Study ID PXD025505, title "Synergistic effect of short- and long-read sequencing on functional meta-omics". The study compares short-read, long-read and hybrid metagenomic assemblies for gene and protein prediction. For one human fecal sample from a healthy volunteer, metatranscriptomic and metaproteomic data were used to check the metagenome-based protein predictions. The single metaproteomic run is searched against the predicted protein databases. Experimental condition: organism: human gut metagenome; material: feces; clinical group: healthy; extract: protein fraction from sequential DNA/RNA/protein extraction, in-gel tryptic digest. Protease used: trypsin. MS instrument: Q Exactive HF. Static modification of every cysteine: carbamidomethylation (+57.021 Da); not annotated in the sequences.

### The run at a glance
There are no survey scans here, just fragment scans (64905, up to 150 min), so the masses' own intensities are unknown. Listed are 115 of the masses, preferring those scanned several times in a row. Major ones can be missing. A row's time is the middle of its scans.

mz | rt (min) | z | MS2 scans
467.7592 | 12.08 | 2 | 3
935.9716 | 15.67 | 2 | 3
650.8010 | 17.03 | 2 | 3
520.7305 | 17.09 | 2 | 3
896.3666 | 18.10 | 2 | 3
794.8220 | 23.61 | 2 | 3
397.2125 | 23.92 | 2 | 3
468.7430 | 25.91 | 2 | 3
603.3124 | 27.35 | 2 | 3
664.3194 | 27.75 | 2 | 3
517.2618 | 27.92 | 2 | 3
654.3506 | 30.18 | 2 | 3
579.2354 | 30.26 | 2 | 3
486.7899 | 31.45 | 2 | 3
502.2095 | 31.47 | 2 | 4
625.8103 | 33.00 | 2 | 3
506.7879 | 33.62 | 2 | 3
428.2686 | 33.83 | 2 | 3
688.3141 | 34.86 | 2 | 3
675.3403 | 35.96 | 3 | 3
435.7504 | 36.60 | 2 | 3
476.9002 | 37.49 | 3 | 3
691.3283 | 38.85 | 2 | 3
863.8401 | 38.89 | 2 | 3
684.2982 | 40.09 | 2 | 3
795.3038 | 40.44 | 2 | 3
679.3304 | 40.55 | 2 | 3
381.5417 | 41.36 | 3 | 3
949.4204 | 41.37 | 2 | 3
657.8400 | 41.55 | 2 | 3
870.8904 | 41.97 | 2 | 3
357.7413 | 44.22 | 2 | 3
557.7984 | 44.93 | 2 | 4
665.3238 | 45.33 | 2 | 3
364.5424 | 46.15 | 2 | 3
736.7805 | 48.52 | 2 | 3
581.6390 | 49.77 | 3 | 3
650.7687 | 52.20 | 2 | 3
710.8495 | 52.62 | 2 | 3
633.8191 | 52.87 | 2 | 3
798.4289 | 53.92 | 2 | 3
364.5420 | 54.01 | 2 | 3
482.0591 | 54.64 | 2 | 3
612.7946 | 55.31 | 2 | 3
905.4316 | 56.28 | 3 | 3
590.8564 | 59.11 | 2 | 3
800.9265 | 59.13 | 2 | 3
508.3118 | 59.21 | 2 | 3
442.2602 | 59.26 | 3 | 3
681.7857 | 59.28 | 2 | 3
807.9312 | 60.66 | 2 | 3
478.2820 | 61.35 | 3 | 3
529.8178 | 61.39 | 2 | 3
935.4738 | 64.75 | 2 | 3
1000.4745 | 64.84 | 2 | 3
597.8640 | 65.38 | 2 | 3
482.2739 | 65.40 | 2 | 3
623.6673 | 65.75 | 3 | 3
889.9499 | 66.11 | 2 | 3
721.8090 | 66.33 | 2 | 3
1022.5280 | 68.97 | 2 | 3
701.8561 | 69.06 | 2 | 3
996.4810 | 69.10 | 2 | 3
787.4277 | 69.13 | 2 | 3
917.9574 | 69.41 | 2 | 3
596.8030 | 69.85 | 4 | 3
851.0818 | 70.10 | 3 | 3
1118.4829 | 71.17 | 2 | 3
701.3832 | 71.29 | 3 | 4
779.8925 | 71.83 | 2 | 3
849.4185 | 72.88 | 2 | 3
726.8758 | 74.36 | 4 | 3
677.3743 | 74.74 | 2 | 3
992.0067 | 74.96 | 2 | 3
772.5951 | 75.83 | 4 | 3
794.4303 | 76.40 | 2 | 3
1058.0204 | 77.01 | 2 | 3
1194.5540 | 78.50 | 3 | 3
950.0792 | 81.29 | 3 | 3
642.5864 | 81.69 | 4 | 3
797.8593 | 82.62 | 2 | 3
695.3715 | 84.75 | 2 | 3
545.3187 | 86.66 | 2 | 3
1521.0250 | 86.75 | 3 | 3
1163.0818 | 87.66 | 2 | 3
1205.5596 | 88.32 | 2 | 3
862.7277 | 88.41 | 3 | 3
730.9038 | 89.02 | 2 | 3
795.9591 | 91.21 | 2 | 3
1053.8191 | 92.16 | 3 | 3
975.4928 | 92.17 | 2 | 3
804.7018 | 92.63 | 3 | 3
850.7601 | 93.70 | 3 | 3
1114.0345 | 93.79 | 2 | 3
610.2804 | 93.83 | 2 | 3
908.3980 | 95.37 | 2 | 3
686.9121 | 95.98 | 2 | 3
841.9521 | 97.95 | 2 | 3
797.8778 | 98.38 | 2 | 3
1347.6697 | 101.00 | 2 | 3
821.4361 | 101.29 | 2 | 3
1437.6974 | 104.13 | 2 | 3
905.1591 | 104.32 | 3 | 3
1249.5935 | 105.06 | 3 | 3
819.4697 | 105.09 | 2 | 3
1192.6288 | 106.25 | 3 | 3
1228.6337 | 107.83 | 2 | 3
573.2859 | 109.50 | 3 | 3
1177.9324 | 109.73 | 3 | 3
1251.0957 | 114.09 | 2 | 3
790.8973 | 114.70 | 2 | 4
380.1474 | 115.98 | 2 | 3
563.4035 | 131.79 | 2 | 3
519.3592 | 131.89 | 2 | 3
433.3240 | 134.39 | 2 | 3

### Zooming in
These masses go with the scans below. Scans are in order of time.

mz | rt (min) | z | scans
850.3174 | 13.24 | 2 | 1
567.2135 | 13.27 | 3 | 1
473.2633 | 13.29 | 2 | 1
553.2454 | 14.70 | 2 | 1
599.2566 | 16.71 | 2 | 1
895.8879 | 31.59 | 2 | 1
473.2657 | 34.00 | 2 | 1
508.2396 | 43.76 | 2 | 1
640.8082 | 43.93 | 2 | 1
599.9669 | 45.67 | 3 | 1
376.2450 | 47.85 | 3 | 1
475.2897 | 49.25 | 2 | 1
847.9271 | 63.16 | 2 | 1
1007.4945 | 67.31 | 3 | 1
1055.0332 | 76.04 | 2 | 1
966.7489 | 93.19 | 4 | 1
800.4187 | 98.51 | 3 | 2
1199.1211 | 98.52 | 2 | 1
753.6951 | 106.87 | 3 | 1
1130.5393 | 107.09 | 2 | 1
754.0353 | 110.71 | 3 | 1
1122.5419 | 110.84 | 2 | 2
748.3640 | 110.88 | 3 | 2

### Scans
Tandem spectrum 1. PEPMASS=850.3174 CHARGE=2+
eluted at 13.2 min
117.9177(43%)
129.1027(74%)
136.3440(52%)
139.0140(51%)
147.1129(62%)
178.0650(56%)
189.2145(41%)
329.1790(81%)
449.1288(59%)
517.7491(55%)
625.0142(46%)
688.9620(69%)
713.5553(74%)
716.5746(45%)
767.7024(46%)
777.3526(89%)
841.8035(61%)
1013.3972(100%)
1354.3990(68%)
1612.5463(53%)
Match: CCQTHDNCYDQAK (fairly high)
Fragment assignments: y1-18 = 129.1027, y1 = 147.1129, y3-17 = 329.1790, b3 = 449.1288, p-17^2+ = 841.8035, y8 = 1013.3972, b10 = 1354.3990

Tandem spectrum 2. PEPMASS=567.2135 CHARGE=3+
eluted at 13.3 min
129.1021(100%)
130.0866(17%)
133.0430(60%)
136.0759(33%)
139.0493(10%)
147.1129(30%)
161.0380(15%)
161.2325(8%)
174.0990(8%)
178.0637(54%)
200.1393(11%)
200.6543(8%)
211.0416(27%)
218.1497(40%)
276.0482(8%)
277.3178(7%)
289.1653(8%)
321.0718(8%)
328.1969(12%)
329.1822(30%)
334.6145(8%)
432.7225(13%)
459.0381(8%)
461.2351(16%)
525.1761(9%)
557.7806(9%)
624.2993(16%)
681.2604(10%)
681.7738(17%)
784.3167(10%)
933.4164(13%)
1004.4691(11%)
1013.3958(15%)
Match: CCQTHDNCYDQAK (high)
Fragment assignments: y1-18 = 129.1021, y1-17 = 130.0866, a1 = 133.0430, immonium Y = 136.0759, y1 = 147.1129, y2-18 = 200.1393, y2 = 218.1497, b2 = 321.0718, y3-18 = 328.1969, y3-17 = 329.1822, y4 = 461.2351, y5 = 624.2993, y11-17^2+ = 681.7738, y8 = 1013.3958

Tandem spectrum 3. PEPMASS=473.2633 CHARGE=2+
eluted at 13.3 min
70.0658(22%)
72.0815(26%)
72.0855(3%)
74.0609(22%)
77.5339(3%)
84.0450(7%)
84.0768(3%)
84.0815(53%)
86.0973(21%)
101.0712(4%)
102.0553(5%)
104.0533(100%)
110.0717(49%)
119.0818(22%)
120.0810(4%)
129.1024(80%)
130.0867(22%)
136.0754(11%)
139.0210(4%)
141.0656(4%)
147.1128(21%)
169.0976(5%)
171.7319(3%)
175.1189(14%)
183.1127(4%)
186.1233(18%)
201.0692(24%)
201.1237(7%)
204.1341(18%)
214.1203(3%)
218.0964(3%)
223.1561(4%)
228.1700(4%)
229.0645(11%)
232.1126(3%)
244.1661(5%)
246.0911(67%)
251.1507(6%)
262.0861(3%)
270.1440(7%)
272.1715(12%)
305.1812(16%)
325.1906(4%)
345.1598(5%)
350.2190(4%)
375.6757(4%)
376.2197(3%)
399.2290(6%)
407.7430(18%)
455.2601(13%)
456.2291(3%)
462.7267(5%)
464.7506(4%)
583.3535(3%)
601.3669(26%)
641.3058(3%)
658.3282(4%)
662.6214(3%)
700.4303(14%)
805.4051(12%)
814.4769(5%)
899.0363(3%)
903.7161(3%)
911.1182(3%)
Match: MNVKPATGK (high)
Fragment assignments: immonium P = 70.0658, immonium V = 72.0815, immonium T = 74.0609, immonium K-17 = 84.0815, immonium M = 104.0533, y1-18 = 129.1024, y1-17 = 130.0867, y1 = 147.1128, internal-PA = 169.0976, y2-18 = 186.1233, y2 = 204.1341, internal-NV = 214.1203, a2 = 218.0964, internal-VK = 228.1700, b2-17 = 229.0645, b2 = 246.0911, internal-PAT = 270.1440, y3 = 305.1812, b3 = 345.1598, y4 = 376.2197, y8-17^2+ = 399.2290, y8^2+ = 407.7430, y5-18 = 455.2601, b4-17 = 456.2291, p-17^2+ = 464.7506, y6-18 = 583.3535, y6 = 601.3669, y7 = 700.4303, y8 = 814.4769

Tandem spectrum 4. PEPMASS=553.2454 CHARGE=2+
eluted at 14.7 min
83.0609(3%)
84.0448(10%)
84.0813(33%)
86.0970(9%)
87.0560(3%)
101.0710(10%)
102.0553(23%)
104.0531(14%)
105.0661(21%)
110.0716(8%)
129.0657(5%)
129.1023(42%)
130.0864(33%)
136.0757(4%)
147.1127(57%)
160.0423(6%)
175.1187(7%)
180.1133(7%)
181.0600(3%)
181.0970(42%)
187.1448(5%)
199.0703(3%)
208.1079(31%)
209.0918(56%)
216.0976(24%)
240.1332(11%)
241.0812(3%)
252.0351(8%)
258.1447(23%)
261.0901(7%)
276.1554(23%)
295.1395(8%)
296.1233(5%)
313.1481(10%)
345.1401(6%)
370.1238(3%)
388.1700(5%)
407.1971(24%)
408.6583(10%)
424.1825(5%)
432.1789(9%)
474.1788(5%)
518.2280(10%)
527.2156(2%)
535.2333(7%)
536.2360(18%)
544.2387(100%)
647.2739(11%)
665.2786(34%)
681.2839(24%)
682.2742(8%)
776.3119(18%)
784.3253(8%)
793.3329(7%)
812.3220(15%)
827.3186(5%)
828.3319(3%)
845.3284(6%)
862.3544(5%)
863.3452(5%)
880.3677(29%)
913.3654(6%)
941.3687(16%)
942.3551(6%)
Match: QPSQEEMEK (high)
Fragment assignments: immonium E-18 = 84.0448, immonium K-17 = 84.0813, a1 = 101.0710, immonium E = 102.0553, immonium M = 104.0531, y1-18 = 129.1023, y1-17 = 130.0864, y1 = 147.1127, b2-18 = 208.1079, b2-17 = 209.0918, internal-SQ = 216.0976, y2-18 = 258.1447, internal-EM = 261.0901, y2 = 276.1554, b3-18 = 295.1395, b3-17 = 296.1233, b3 = 313.1481, internal-SQE = 345.1401, y6-18^2+ = 388.1700, y3 = 407.1971, b4-17 = 424.1825, y7-17^2+ = 432.1789, internal-SQEE = 474.1788, y4-18 = 518.2280, y4 = 536.2360, p-18^2+ = 544.2387, y5-18 = 647.2739, y5 = 665.2786, b6-18 = 681.2839, b6-17 = 682.2742, y6-17 = 776.3119, y6 = 793.3329, b7-18 = 812.3220, y7-18 = 862.3544, y7-17 = 863.3452, y7 = 880.3677, b8-18 = 941.3687, b8-17 = 942.3551

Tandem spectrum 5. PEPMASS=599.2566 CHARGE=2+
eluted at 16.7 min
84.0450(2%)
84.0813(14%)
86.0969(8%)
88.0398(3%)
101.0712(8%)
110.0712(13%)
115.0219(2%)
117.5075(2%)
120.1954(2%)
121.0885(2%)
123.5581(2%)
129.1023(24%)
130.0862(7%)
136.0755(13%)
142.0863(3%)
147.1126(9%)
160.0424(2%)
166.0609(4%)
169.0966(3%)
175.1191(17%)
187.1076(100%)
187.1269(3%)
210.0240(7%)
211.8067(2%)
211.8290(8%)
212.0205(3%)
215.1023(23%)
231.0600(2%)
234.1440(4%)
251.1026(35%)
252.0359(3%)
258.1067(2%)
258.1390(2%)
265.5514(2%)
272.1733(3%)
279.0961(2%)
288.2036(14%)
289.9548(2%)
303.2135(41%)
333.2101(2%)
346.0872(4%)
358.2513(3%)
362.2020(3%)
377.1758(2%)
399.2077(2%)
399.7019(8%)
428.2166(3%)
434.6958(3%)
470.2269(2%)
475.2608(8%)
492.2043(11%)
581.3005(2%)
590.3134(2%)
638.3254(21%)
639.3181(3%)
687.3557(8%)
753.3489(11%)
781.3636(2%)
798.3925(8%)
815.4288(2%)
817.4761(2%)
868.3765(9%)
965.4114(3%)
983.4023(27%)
Match: DVDDDYGDKR (high)
Fragment assignments: immonium K-17 = 84.0813, a1 = 88.0398, immonium Y = 136.0755, y1 = 175.1191, a2 = 187.1076, b2 = 215.1023, internal-DD = 231.0600, internal-DY-28 = 251.1026, internal-DY = 279.0961, y2 = 303.2135, internal-DDD = 346.0872, y6^2+ = 377.1758, y7^2+ = 434.6958, y4 = 475.2608, y8^2+ = 492.2043, y5 = 638.3254, y6 = 753.3489, y7 = 868.3765, y8 = 983.4023

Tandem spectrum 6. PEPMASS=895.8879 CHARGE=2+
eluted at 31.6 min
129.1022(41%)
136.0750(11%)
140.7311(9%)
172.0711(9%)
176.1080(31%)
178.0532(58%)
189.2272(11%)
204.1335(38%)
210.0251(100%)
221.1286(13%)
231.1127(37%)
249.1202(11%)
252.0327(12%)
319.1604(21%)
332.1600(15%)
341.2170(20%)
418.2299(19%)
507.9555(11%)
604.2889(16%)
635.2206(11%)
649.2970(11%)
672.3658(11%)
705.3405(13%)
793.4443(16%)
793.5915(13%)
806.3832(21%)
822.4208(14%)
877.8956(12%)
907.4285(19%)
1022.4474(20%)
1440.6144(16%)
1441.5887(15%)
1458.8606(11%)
Match: FTTSDDTDTTTGEVDGK selected as M+1 (high)
Fragment assignments: y1-18 = 129.1022, y2 = 204.1335, a2 = 221.1286, b2-18 = 231.1127, b2 = 249.1202, y3 = 319.1604, b3-18 = 332.1600, y4 = 418.2299, y6 = 604.2889, y7 = 705.3405, y8 = 806.3832, y9 = 907.4285, y10 = 1022.4474, y14 = 1440.6144

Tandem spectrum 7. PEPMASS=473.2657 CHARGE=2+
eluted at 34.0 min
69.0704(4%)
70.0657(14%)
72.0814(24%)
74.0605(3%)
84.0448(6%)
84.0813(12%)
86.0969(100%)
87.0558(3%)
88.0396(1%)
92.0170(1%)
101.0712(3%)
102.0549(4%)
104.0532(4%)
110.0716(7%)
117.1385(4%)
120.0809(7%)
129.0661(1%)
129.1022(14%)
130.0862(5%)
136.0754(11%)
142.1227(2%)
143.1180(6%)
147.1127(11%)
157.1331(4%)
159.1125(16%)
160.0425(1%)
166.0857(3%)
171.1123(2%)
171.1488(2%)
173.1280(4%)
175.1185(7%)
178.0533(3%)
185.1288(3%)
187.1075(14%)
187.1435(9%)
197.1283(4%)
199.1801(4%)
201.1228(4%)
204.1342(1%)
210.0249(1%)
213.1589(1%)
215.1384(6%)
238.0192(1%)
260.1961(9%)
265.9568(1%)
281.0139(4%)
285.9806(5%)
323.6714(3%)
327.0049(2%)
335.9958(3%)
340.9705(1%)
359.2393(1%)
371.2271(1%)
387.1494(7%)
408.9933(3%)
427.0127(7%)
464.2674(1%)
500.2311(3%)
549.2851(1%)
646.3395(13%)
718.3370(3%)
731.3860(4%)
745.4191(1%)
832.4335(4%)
Match: SVIPSSDIK (high)
Fragment assignments: immonium P = 70.0657, immonium V = 72.0814, immonium K-17 = 84.0813, immonium L/I = 86.0969, immonium D = 88.0396, y1-18 = 129.1022, y1-17 = 130.0862, y1 = 147.1127, a2 = 159.1125, b2 = 187.1075, internal-VI = 213.1589, y2 = 260.1961, y6^2+ = 323.6714, internal-PSSD = 387.1494, internal-PSSDI = 500.2311, y5 = 549.2851, y6 = 646.3395

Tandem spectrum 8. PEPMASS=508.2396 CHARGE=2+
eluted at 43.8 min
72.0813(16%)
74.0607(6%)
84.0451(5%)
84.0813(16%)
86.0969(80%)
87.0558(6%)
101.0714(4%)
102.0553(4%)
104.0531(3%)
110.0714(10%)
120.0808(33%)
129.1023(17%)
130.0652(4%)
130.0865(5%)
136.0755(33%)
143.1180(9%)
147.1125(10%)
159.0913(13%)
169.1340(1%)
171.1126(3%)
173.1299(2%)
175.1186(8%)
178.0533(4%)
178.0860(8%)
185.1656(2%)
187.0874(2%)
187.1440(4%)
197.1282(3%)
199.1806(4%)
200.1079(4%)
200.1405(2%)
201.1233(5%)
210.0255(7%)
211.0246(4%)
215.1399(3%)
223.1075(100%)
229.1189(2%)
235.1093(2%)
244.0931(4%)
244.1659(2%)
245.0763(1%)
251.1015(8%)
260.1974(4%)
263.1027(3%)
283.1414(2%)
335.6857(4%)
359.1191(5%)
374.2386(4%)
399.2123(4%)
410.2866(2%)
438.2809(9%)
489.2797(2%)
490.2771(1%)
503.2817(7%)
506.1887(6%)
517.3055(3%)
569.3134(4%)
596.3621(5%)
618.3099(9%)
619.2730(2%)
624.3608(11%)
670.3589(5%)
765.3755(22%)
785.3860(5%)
Match: SYFDENLK (high)
Fragment assignments: immonium E-18 = 84.0451, immonium K-17 = 84.0813, immonium L/I = 86.0969, immonium N = 87.0558, immonium E = 102.0553, immonium F = 120.0808, y1-18 = 129.1023, y1-17 = 130.0865, immonium Y = 136.0755, y1 = 147.1125, a2 = 223.1075, internal-FD-28 = 235.1093, internal-EN = 244.0931, internal-DE = 245.0763, b2 = 251.1015, y2 = 260.1974, internal-FD = 263.1027, internal-DEN = 359.1191, y3 = 374.2386, y4 = 503.2817, internal-FDEN = 506.1887, y5 = 618.3099, y6 = 765.3755
Further peaks fit a co-eluting peptide: RPAIWIDTGIHSR (3+), giving y1 = 175.1186, y3 = 399.2123, b4 = 438.2809, y5 = 569.3134, b5 = 624.3608, y6 = 670.3589, y7 = 785.3860

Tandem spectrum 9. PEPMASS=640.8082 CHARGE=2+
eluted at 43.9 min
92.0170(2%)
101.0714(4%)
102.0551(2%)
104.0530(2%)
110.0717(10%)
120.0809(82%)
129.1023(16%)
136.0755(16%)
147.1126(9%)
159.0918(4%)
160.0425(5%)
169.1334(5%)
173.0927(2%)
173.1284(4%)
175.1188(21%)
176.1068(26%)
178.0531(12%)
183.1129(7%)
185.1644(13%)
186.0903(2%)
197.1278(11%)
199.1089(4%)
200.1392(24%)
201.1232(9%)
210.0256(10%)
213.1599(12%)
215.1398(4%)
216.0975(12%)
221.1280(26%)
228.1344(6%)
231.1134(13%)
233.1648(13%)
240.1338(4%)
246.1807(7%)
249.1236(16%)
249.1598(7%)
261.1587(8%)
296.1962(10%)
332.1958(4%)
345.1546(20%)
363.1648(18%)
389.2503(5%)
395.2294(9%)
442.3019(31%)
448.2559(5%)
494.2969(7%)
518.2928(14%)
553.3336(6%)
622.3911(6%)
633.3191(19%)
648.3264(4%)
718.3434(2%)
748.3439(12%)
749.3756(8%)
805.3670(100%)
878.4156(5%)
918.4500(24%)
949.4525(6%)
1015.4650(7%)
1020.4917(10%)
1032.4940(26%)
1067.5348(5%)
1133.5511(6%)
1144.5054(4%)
Match: FTNIGDDETLR (high)
Fragment assignments: immonium E = 102.0551, immonium F = 120.0809, y1 = 175.1188, internal-TL-18 = 197.1278, internal-NI-28 = 200.1392, internal-TL = 215.1398, internal-TN = 216.0975, a2 = 221.1280, internal-NI = 228.1344, b2-18 = 231.1134, b2 = 249.1236, b3-18 = 345.1546, b3 = 363.1648, y3 = 389.2503, y4 = 518.2928, y5 = 633.3191, y6 = 748.3439, y7 = 805.3670, y8 = 918.4500, y9-17 = 1015.4650, y9 = 1032.4940, y10 = 1133.5511

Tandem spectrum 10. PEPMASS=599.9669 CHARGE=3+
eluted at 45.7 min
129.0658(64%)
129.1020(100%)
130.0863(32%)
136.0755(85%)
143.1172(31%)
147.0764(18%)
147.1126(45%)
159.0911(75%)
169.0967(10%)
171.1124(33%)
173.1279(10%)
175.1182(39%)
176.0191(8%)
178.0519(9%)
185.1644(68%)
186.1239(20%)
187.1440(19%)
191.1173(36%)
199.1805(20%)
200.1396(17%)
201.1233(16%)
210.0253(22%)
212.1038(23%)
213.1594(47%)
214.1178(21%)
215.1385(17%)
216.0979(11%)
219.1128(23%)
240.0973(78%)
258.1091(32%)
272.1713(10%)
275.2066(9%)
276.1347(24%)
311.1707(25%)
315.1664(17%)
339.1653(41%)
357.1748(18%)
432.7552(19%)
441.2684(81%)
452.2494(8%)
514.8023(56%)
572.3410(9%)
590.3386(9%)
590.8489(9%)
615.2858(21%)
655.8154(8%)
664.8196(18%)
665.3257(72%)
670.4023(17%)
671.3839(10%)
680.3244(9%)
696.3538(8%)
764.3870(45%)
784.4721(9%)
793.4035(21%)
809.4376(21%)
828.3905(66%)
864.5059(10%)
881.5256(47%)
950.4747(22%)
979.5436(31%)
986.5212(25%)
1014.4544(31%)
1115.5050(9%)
Match: EQVIVNTWYGGEM[Oxidation]KK (high)
Fragment assignments: y1-18 = 129.1020, y1-17 = 130.0863, immonium Y = 136.0755, y1 = 147.1126, immonium W = 159.0911, b2-18 = 240.0973, b2 = 258.1091, y2 = 275.2066, internal-VNT = 315.1664, b3-18 = 339.1653, b3 = 357.1748, b4-18 = 452.2494, y10^2+ = 615.2858, y11-18^2+ = 655.8154, y11^2+ = 664.8196, y6 = 665.3257, y7-64 = 764.3870, y7 = 828.3905, y8-64 = 950.4747, y8 = 1014.4544, y9 = 1115.5050

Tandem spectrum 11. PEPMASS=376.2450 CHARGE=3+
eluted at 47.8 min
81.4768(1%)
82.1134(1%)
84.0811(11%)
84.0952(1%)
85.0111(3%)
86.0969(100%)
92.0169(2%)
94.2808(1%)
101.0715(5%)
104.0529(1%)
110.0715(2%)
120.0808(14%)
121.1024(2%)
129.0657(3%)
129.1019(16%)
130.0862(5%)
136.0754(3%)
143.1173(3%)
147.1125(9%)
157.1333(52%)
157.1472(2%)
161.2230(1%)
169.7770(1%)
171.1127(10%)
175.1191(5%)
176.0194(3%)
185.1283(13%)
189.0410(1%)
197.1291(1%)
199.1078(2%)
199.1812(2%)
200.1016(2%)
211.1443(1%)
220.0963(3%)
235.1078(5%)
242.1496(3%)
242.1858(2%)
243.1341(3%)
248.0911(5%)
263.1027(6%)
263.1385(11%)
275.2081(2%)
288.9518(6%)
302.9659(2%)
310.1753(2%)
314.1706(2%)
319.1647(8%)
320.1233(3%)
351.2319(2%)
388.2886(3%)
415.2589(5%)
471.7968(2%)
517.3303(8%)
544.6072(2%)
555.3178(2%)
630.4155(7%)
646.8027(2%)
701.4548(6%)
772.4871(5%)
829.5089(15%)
Match: AILGAALELKK (low); or AILGAAIELKK (low)
Fragment assignments (top candidate): immonium K-17 = 84.0811, immonium L/I = 86.0969, internal-GA-28 = 101.0715, internal-GA = 129.0657, y1-18 = 129.1019, y1-17 = 130.0862, internal-LG-28 = 143.1173, y1 = 147.1125, a2 = 157.1333, internal-LG = 171.1127, b2 = 185.1283, internal-GAA = 200.1016, internal-LGA = 242.1496, internal-LK = 242.1858, internal-LE = 243.1341, y2 = 275.2081, internal-ALE = 314.1706, y6^2+ = 351.2319, y3 = 388.2886, y8^2+ = 415.2589, y9^2+ = 471.7968, y4 = 517.3303, y5 = 630.4155, y6 = 701.4548, y7 = 772.4871, y8 = 829.5089

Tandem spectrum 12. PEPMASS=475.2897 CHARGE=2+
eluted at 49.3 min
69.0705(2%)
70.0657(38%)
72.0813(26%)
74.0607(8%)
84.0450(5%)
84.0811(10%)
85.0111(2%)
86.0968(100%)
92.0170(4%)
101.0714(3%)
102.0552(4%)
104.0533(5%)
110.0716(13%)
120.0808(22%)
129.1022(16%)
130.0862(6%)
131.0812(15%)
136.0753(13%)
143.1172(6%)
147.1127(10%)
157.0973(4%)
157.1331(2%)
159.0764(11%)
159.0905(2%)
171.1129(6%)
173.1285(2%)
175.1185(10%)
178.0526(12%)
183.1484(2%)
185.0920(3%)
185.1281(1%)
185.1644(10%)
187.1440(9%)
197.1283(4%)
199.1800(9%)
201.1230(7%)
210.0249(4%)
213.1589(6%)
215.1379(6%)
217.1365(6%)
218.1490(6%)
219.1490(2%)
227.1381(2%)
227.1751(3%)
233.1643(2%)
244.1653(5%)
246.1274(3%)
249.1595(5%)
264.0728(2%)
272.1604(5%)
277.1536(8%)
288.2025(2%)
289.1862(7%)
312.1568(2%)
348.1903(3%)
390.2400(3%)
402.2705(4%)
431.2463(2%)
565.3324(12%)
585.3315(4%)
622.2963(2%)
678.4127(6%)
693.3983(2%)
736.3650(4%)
Match: SALIYIAAK (high)
Fragment assignments: immonium K-17 = 84.0811, immonium L/I = 86.0968, y1-18 = 129.1022, y1-17 = 130.0862, a2 = 131.0812, immonium Y = 136.0753, y1 = 147.1127, internal-AL-28 = 157.1331, b2 = 159.0764, internal-AL = 185.1281, internal-LI-28 = 199.1800, y2-17 = 201.1230, y2 = 218.1490, internal-LI = 227.1751, a3 = 244.1653, internal-IY-28 = 249.1595, b3 = 272.1604, internal-IY = 277.1536, y3 = 289.1862, internal-YIA = 348.1903, internal-LIY = 390.2400, y4 = 402.2705, y5 = 565.3324, y6 = 678.4127

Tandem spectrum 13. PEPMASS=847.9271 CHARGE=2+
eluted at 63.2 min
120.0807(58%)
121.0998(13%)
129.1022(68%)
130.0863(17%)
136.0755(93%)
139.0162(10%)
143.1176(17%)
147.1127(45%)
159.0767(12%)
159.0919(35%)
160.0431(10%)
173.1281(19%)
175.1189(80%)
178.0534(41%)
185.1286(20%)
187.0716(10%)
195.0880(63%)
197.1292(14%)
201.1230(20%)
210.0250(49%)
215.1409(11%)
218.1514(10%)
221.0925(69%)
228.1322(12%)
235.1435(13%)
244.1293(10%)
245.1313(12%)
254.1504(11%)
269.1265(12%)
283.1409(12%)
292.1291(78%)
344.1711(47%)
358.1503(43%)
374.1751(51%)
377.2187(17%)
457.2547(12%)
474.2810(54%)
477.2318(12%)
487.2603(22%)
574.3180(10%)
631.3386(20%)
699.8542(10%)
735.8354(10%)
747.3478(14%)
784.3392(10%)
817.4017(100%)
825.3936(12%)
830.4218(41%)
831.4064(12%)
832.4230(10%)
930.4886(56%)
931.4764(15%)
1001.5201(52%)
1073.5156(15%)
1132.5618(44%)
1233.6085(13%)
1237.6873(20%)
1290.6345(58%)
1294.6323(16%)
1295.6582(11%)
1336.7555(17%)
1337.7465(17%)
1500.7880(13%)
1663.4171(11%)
Match: YGALGTMAIGEGGGELAK (high)
Fragment assignments: y1-18 = 129.1022, y1-17 = 130.0863, immonium Y = 136.0755, y1 = 147.1127, y2-17 = 201.1230, y2 = 218.1514, b2 = 221.0925, b3 = 292.1291, y6 = 574.3180, y7 = 631.3386, b8-18 = 747.3478, y9 = 817.4017, y10 = 930.4886, y11 = 1001.5201, y12 = 1132.5618, y13 = 1233.6085, y14 = 1290.6345

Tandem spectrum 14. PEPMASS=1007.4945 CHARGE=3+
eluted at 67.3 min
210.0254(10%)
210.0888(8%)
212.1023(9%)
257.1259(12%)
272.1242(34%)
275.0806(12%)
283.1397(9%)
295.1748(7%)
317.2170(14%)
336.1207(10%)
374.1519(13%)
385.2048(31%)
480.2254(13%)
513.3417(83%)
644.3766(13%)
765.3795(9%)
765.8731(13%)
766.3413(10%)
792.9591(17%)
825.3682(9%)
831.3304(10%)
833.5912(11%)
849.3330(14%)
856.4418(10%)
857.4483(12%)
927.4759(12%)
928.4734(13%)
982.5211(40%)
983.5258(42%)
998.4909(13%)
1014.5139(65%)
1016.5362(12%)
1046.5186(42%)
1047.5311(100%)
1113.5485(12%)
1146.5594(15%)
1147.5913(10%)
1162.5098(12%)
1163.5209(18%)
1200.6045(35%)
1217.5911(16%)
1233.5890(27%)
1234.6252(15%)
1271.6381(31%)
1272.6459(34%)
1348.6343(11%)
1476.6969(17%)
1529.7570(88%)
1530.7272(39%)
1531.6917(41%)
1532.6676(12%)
Match: GQAETVGDN[Deamidated]YDKIEQVASVSANNDPVIGK selected as M+1 (low); or GQAETVGDNYDKIEQVASVSANNDPVIGK selected as M+2 (very low); or GQAETVGDNYDKIEQ[Deamidated]VASVSANNDPVIGK selected as M+1 (very low)
Fragment assignments (top candidate): b3 = 257.1259, internal-VGD = 272.1242, y3 = 317.2170, y5 = 513.3417, b15^2+ = 825.3682, y8 = 856.4418, y8 isotope = 857.4483, y9 = 927.4759, y9 isotope = 928.4734, y19-18^2+ = 983.5258, y10 = 1014.5139, y12 = 1200.6045, y23^2+ = 1217.5911, y13 = 1271.6381, y13 isotope = 1272.6459

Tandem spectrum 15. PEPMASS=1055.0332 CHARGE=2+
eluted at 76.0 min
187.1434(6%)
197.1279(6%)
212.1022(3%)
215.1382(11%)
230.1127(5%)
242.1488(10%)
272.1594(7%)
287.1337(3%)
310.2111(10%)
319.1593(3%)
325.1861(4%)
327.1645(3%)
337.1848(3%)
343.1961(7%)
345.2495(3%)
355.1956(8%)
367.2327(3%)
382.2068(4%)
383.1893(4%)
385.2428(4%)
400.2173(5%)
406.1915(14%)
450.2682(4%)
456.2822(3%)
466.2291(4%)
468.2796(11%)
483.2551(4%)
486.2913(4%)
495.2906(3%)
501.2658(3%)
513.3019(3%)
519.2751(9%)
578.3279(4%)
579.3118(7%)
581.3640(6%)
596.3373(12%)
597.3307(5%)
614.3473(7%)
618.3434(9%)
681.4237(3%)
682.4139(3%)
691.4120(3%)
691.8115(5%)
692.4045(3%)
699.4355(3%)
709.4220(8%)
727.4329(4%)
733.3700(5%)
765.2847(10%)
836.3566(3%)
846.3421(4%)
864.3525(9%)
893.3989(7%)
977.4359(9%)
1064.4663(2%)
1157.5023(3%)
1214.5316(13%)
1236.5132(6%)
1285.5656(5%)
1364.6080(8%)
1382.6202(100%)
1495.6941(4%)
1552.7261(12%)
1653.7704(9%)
Match: LTLQTGLPAGTYCDVISGDK (high)
Fragment assignments: a2 = 187.1434, b2-18 = 197.1279, internal-QT-18 = 212.1022, b2 = 215.1382, internal-QT = 230.1127, internal-LQ = 242.1488, internal-TGL = 272.1594, internal-QTG = 287.1337, b3-18 = 310.2111, y3 = 319.1593, internal-TLQ-18 = 325.1861, internal-PAGT = 327.1645, internal-TLQ = 343.1961, internal-LQTG = 400.2173, y4 = 406.1915, b4 = 456.2822, y5-18 = 501.2658, y5 = 519.2751, b6-18 = 596.3373, b6 = 614.3473, y6 = 618.3434, y13^2+ = 691.8115, a7 = 699.4355, b7-18 = 709.4220, b7 = 727.4329, y7 = 733.3700, y8 = 893.3989, y10 = 1157.5023, y11 = 1214.5316, y12 = 1285.5656, y13-18 = 1364.6080, y13 = 1382.6202, y14 = 1495.6941, y15 = 1552.7261, y16 = 1653.7704

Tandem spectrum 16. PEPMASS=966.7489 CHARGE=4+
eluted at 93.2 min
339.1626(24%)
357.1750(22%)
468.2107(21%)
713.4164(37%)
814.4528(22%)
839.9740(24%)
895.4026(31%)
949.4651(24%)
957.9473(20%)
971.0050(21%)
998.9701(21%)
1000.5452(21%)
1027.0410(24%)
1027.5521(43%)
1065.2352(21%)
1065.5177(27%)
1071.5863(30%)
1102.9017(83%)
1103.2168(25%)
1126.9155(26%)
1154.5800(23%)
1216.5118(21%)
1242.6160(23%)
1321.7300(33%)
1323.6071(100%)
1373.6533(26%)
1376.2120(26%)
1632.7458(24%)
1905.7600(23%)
Match: ELNEALANEKPNCDVIICTPFIHLASVTPLVDAAK selected as M+1 (medium); or ELNEALAN[Deamidated]EKPNCDVIICTPFIHLASVTPLVDAAK (very low); or ELNEALANEKPN[Deamidated]CDVIICTPFIHLASVTPLVDAAK (very low)
Fragment assignments (top candidate): b3-18 = 339.1626, b3 = 357.1750, b4-18 = 468.2107, y7 = 713.4164, y8 = 814.4528, y16^2+ = 839.9740, y10 = 1000.5452, y19^2+ = 1027.0410, y29^3+ = 1065.2352, y11 = 1071.5863, y30^3+ = 1102.9017, y13 = 1321.7300, y25^2+ = 1376.2120

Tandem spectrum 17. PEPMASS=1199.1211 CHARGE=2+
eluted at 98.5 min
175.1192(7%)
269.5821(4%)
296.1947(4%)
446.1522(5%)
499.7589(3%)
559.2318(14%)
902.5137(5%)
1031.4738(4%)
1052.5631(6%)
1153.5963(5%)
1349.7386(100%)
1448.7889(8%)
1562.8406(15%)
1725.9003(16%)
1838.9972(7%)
Match: DTDNILYNVPVTGLTGVTSVYR (fairly high)
Fragment assignments: y1 = 175.1192, internal-VPV = 296.1947, b4 = 446.1522, b5 = 559.2318, b9-17 = 1031.4738, y10 = 1052.5631, y11 = 1153.5963, y13 = 1349.7386, y14 = 1448.7889, y15 = 1562.8406, y16 = 1725.9003, y17 = 1838.9972

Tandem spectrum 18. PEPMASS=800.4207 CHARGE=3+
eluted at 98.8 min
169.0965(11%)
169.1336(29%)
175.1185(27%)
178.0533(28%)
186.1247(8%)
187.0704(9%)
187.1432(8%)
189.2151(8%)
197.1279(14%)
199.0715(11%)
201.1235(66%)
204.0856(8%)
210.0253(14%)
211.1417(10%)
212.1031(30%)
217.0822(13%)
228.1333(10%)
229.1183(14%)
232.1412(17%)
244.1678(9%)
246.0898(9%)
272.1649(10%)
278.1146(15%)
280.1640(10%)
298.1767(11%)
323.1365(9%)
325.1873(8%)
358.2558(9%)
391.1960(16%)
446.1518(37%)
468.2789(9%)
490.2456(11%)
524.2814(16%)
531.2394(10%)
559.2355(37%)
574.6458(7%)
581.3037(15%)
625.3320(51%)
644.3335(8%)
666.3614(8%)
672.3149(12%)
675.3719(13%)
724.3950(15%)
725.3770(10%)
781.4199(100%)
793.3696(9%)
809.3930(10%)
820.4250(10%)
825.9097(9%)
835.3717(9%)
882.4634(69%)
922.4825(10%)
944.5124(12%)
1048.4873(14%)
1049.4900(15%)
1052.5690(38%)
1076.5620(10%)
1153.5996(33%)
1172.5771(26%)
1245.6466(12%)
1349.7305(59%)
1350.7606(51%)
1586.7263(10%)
Match: DTDNILYNVPVTGLTGVTSVYR selected as M+2 (high)
Fragment assignments: internal-VP-28 = 169.1336, y1 = 175.1185, internal-VP = 197.1279, b2-18 = 199.0715, internal-VT = 201.1235, b2 = 217.0822, internal-NI = 228.1333, internal-YN = 278.1146, internal-PVT-18 = 280.1640, internal-PVT = 298.1767, internal-LYN = 391.1960, b4 = 446.1518, internal-PVTGL = 468.2789, y4 = 524.2814, a5 = 531.2394, b5 = 559.2355, y5 = 625.3320, y13-18^2+ = 666.3614, b6 = 672.3149, y13^2+ = 675.3719, y6 = 724.3950, y7 = 781.4199, b7 = 835.3717, y8 = 882.4634, b9 = 1048.4873, b9 isotope = 1049.4900, y10 = 1052.5690, y11 = 1153.5996, y13 = 1349.7305

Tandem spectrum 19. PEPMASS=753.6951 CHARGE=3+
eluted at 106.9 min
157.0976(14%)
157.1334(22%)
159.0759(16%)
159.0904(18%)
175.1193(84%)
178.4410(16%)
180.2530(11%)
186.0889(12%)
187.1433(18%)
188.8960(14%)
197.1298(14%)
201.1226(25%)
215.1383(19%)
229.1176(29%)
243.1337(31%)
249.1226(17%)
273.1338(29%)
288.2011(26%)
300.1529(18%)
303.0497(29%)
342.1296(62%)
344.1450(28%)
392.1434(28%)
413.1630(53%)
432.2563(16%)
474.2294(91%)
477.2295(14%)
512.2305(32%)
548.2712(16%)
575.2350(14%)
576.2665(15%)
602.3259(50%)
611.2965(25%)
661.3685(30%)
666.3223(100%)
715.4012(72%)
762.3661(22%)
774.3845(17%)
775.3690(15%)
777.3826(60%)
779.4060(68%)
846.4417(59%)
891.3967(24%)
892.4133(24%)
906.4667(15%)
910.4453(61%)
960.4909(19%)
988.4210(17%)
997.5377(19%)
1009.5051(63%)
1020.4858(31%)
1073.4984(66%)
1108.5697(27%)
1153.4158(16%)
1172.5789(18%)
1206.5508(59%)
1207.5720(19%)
Match: FEDALPEDAVVYMLSM[Oxidation]SGIR (high)
Fragment assignments: y1 = 175.1193, a2 = 249.1226, y2 = 288.2011, internal-DAL = 300.1529, internal-PED = 342.1296, b3 = 392.1434, internal-PEDA = 413.1630, y4 = 432.2563, internal-PEDAV = 512.2305, a5 = 548.2712, b5 = 576.2665, y6-64 = 602.3259, y6 = 666.3223, y7 = 779.4060, y8 = 910.4453, b9 = 988.4210, y9-64 = 1009.5051, y9 = 1073.4984, y10 = 1172.5789

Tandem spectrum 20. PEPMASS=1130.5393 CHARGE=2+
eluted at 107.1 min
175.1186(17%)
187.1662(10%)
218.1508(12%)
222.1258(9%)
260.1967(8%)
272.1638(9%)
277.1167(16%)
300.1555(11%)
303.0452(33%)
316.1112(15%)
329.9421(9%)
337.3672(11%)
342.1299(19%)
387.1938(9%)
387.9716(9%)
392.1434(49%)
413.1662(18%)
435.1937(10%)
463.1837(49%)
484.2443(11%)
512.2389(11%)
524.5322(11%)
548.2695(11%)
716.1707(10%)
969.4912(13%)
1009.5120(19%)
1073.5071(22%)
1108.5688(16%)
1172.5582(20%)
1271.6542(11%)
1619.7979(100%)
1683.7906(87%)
Match: FEDALPEDAVVYM[Oxidation]LSMSGIR selected as M+1 (low); or FEDALPEDAVVYMLSM[Oxidation]SGIR selected as M+1 (very low)
Fragment assignments (top candidate): y1 = 175.1186, b2 = 277.1167, internal-DAL = 300.1555, internal-EDA = 316.1112, internal-PED = 342.1299, b3 = 392.1434, internal-PEDA = 413.1662, b4 = 463.1837, y9-64 = 1009.5120, y9 = 1073.5071, y10 = 1172.5582, y11 = 1271.6542, y15-64 = 1619.7979, y15 = 1683.7906

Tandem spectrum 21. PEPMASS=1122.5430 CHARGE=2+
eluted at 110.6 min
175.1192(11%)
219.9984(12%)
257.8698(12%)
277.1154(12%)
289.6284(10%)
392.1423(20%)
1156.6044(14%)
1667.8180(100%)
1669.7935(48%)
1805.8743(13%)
Match: FEDALPEDAVVYMLSMSGIR selected as M+1 (fairly high)
Fragment assignments: y1 = 175.1192, b2 = 277.1154, b3 = 392.1423, y10 = 1156.6044, y15 = 1667.8180

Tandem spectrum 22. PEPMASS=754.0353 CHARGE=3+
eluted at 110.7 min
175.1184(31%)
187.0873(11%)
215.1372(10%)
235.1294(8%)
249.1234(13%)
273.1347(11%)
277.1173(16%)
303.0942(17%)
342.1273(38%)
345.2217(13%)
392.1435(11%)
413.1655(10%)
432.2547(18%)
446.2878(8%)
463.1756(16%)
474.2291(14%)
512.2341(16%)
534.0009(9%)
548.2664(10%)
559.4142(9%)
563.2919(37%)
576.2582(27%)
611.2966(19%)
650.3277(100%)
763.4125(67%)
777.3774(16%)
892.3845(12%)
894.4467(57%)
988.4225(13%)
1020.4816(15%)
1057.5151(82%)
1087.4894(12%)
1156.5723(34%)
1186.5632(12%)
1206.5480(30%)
Match: FEDALP[Oxidation]EDAVVYMLSMSGIR selected as M+1 (medium); or FEDALPEDAVVYM[Oxidation]LSMSGIR selected as M+1 (very low)
Fragment assignments (top candidate): y1 = 175.1184, a2 = 249.1234, b2 = 277.1173, y3 = 345.2217, b3 = 392.1435, y4 = 432.2547, b4 = 463.1756, a5 = 548.2664, y5 = 563.2919, b5 = 576.2582, y6 = 650.3277, y7 = 763.4125, y14-17^2+ = 777.3774, y8 = 894.4467, y9 = 1057.5151, y10 = 1156.5723

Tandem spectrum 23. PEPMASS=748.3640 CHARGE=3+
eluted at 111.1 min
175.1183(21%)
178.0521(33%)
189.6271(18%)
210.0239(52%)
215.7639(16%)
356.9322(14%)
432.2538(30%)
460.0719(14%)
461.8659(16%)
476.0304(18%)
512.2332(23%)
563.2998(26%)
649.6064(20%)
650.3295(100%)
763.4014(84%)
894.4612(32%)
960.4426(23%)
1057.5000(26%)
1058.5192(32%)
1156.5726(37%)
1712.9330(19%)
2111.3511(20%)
Relative to scan 19, the neutral mass is about 15.99 Da lighter. Shared peaks include that scan's y1 and y4. Moved by the same mass: scan 19's y6 to 650.3295, y7 to 763.4014, y8 to 894.4612, y9 to 1057.5000, y10 to 1156.5726.
Match: FEDALPEDAVVYMLSMSGIR (fairly high)
Fragment assignments: y1 = 175.1183, y4 = 432.2538, internal-PEDAV = 512.2332, y5 = 563.2998, y6 = 650.3295, y7 = 763.4014, y8 = 894.4612, y9 = 1057.5000, y10 = 1156.5726

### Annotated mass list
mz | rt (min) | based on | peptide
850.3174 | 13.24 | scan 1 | CCQTHDNCYDQAK
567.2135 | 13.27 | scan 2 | CCQTHDNCYDQAK
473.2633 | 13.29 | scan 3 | MNVKPATGK
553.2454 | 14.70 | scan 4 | QPSQEEMEK
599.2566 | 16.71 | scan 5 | DVDDDYGDKR
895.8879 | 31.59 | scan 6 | FTTSDDTDTTTGEVDGK selected as M+1
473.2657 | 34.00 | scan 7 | SVIPSSDIK
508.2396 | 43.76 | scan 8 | SYFDENLK
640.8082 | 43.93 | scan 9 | FTNIGDDETLR
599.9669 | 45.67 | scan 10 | EQVIVNTWYGGEM[Oxidation]KK
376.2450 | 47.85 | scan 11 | AILGAALELKK (I or L uncertain)
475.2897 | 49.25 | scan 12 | SALIYIAAK
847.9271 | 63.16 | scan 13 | YGALGTMAIGEGGGELAK
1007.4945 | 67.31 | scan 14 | GQAETVGDN[Deamidated]YDKIEQVASVSANNDPVIGK selected as M+1 (uncertain)
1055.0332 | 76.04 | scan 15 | LTLQTGLPAGTYCDVISGDK
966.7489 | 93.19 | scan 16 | ELNEALANEKPNCDVIICTPFIHLASVTPLVDAAK selected as M+1 (uncertain)
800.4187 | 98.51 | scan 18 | DTDNILYNVPVTGLTGVTSVYR selected as M+2
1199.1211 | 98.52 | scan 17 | DTDNILYNVPVTGLTGVTSVYR
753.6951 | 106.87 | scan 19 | FEDALPEDAVVYMLSM[Oxidation]SGIR
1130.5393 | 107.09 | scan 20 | FEDALPEDAVVYM[Oxidation]LSMSGIR selected as M+1 (site uncertain)
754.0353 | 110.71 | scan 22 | FEDALP[Oxidation]EDAVVYMLSMSGIR selected as M+1 (site uncertain)
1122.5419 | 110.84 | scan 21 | FEDALPEDAVVYMLSMSGIR selected as M+1
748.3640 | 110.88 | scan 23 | FEDALPEDAVVYMLSMSGIR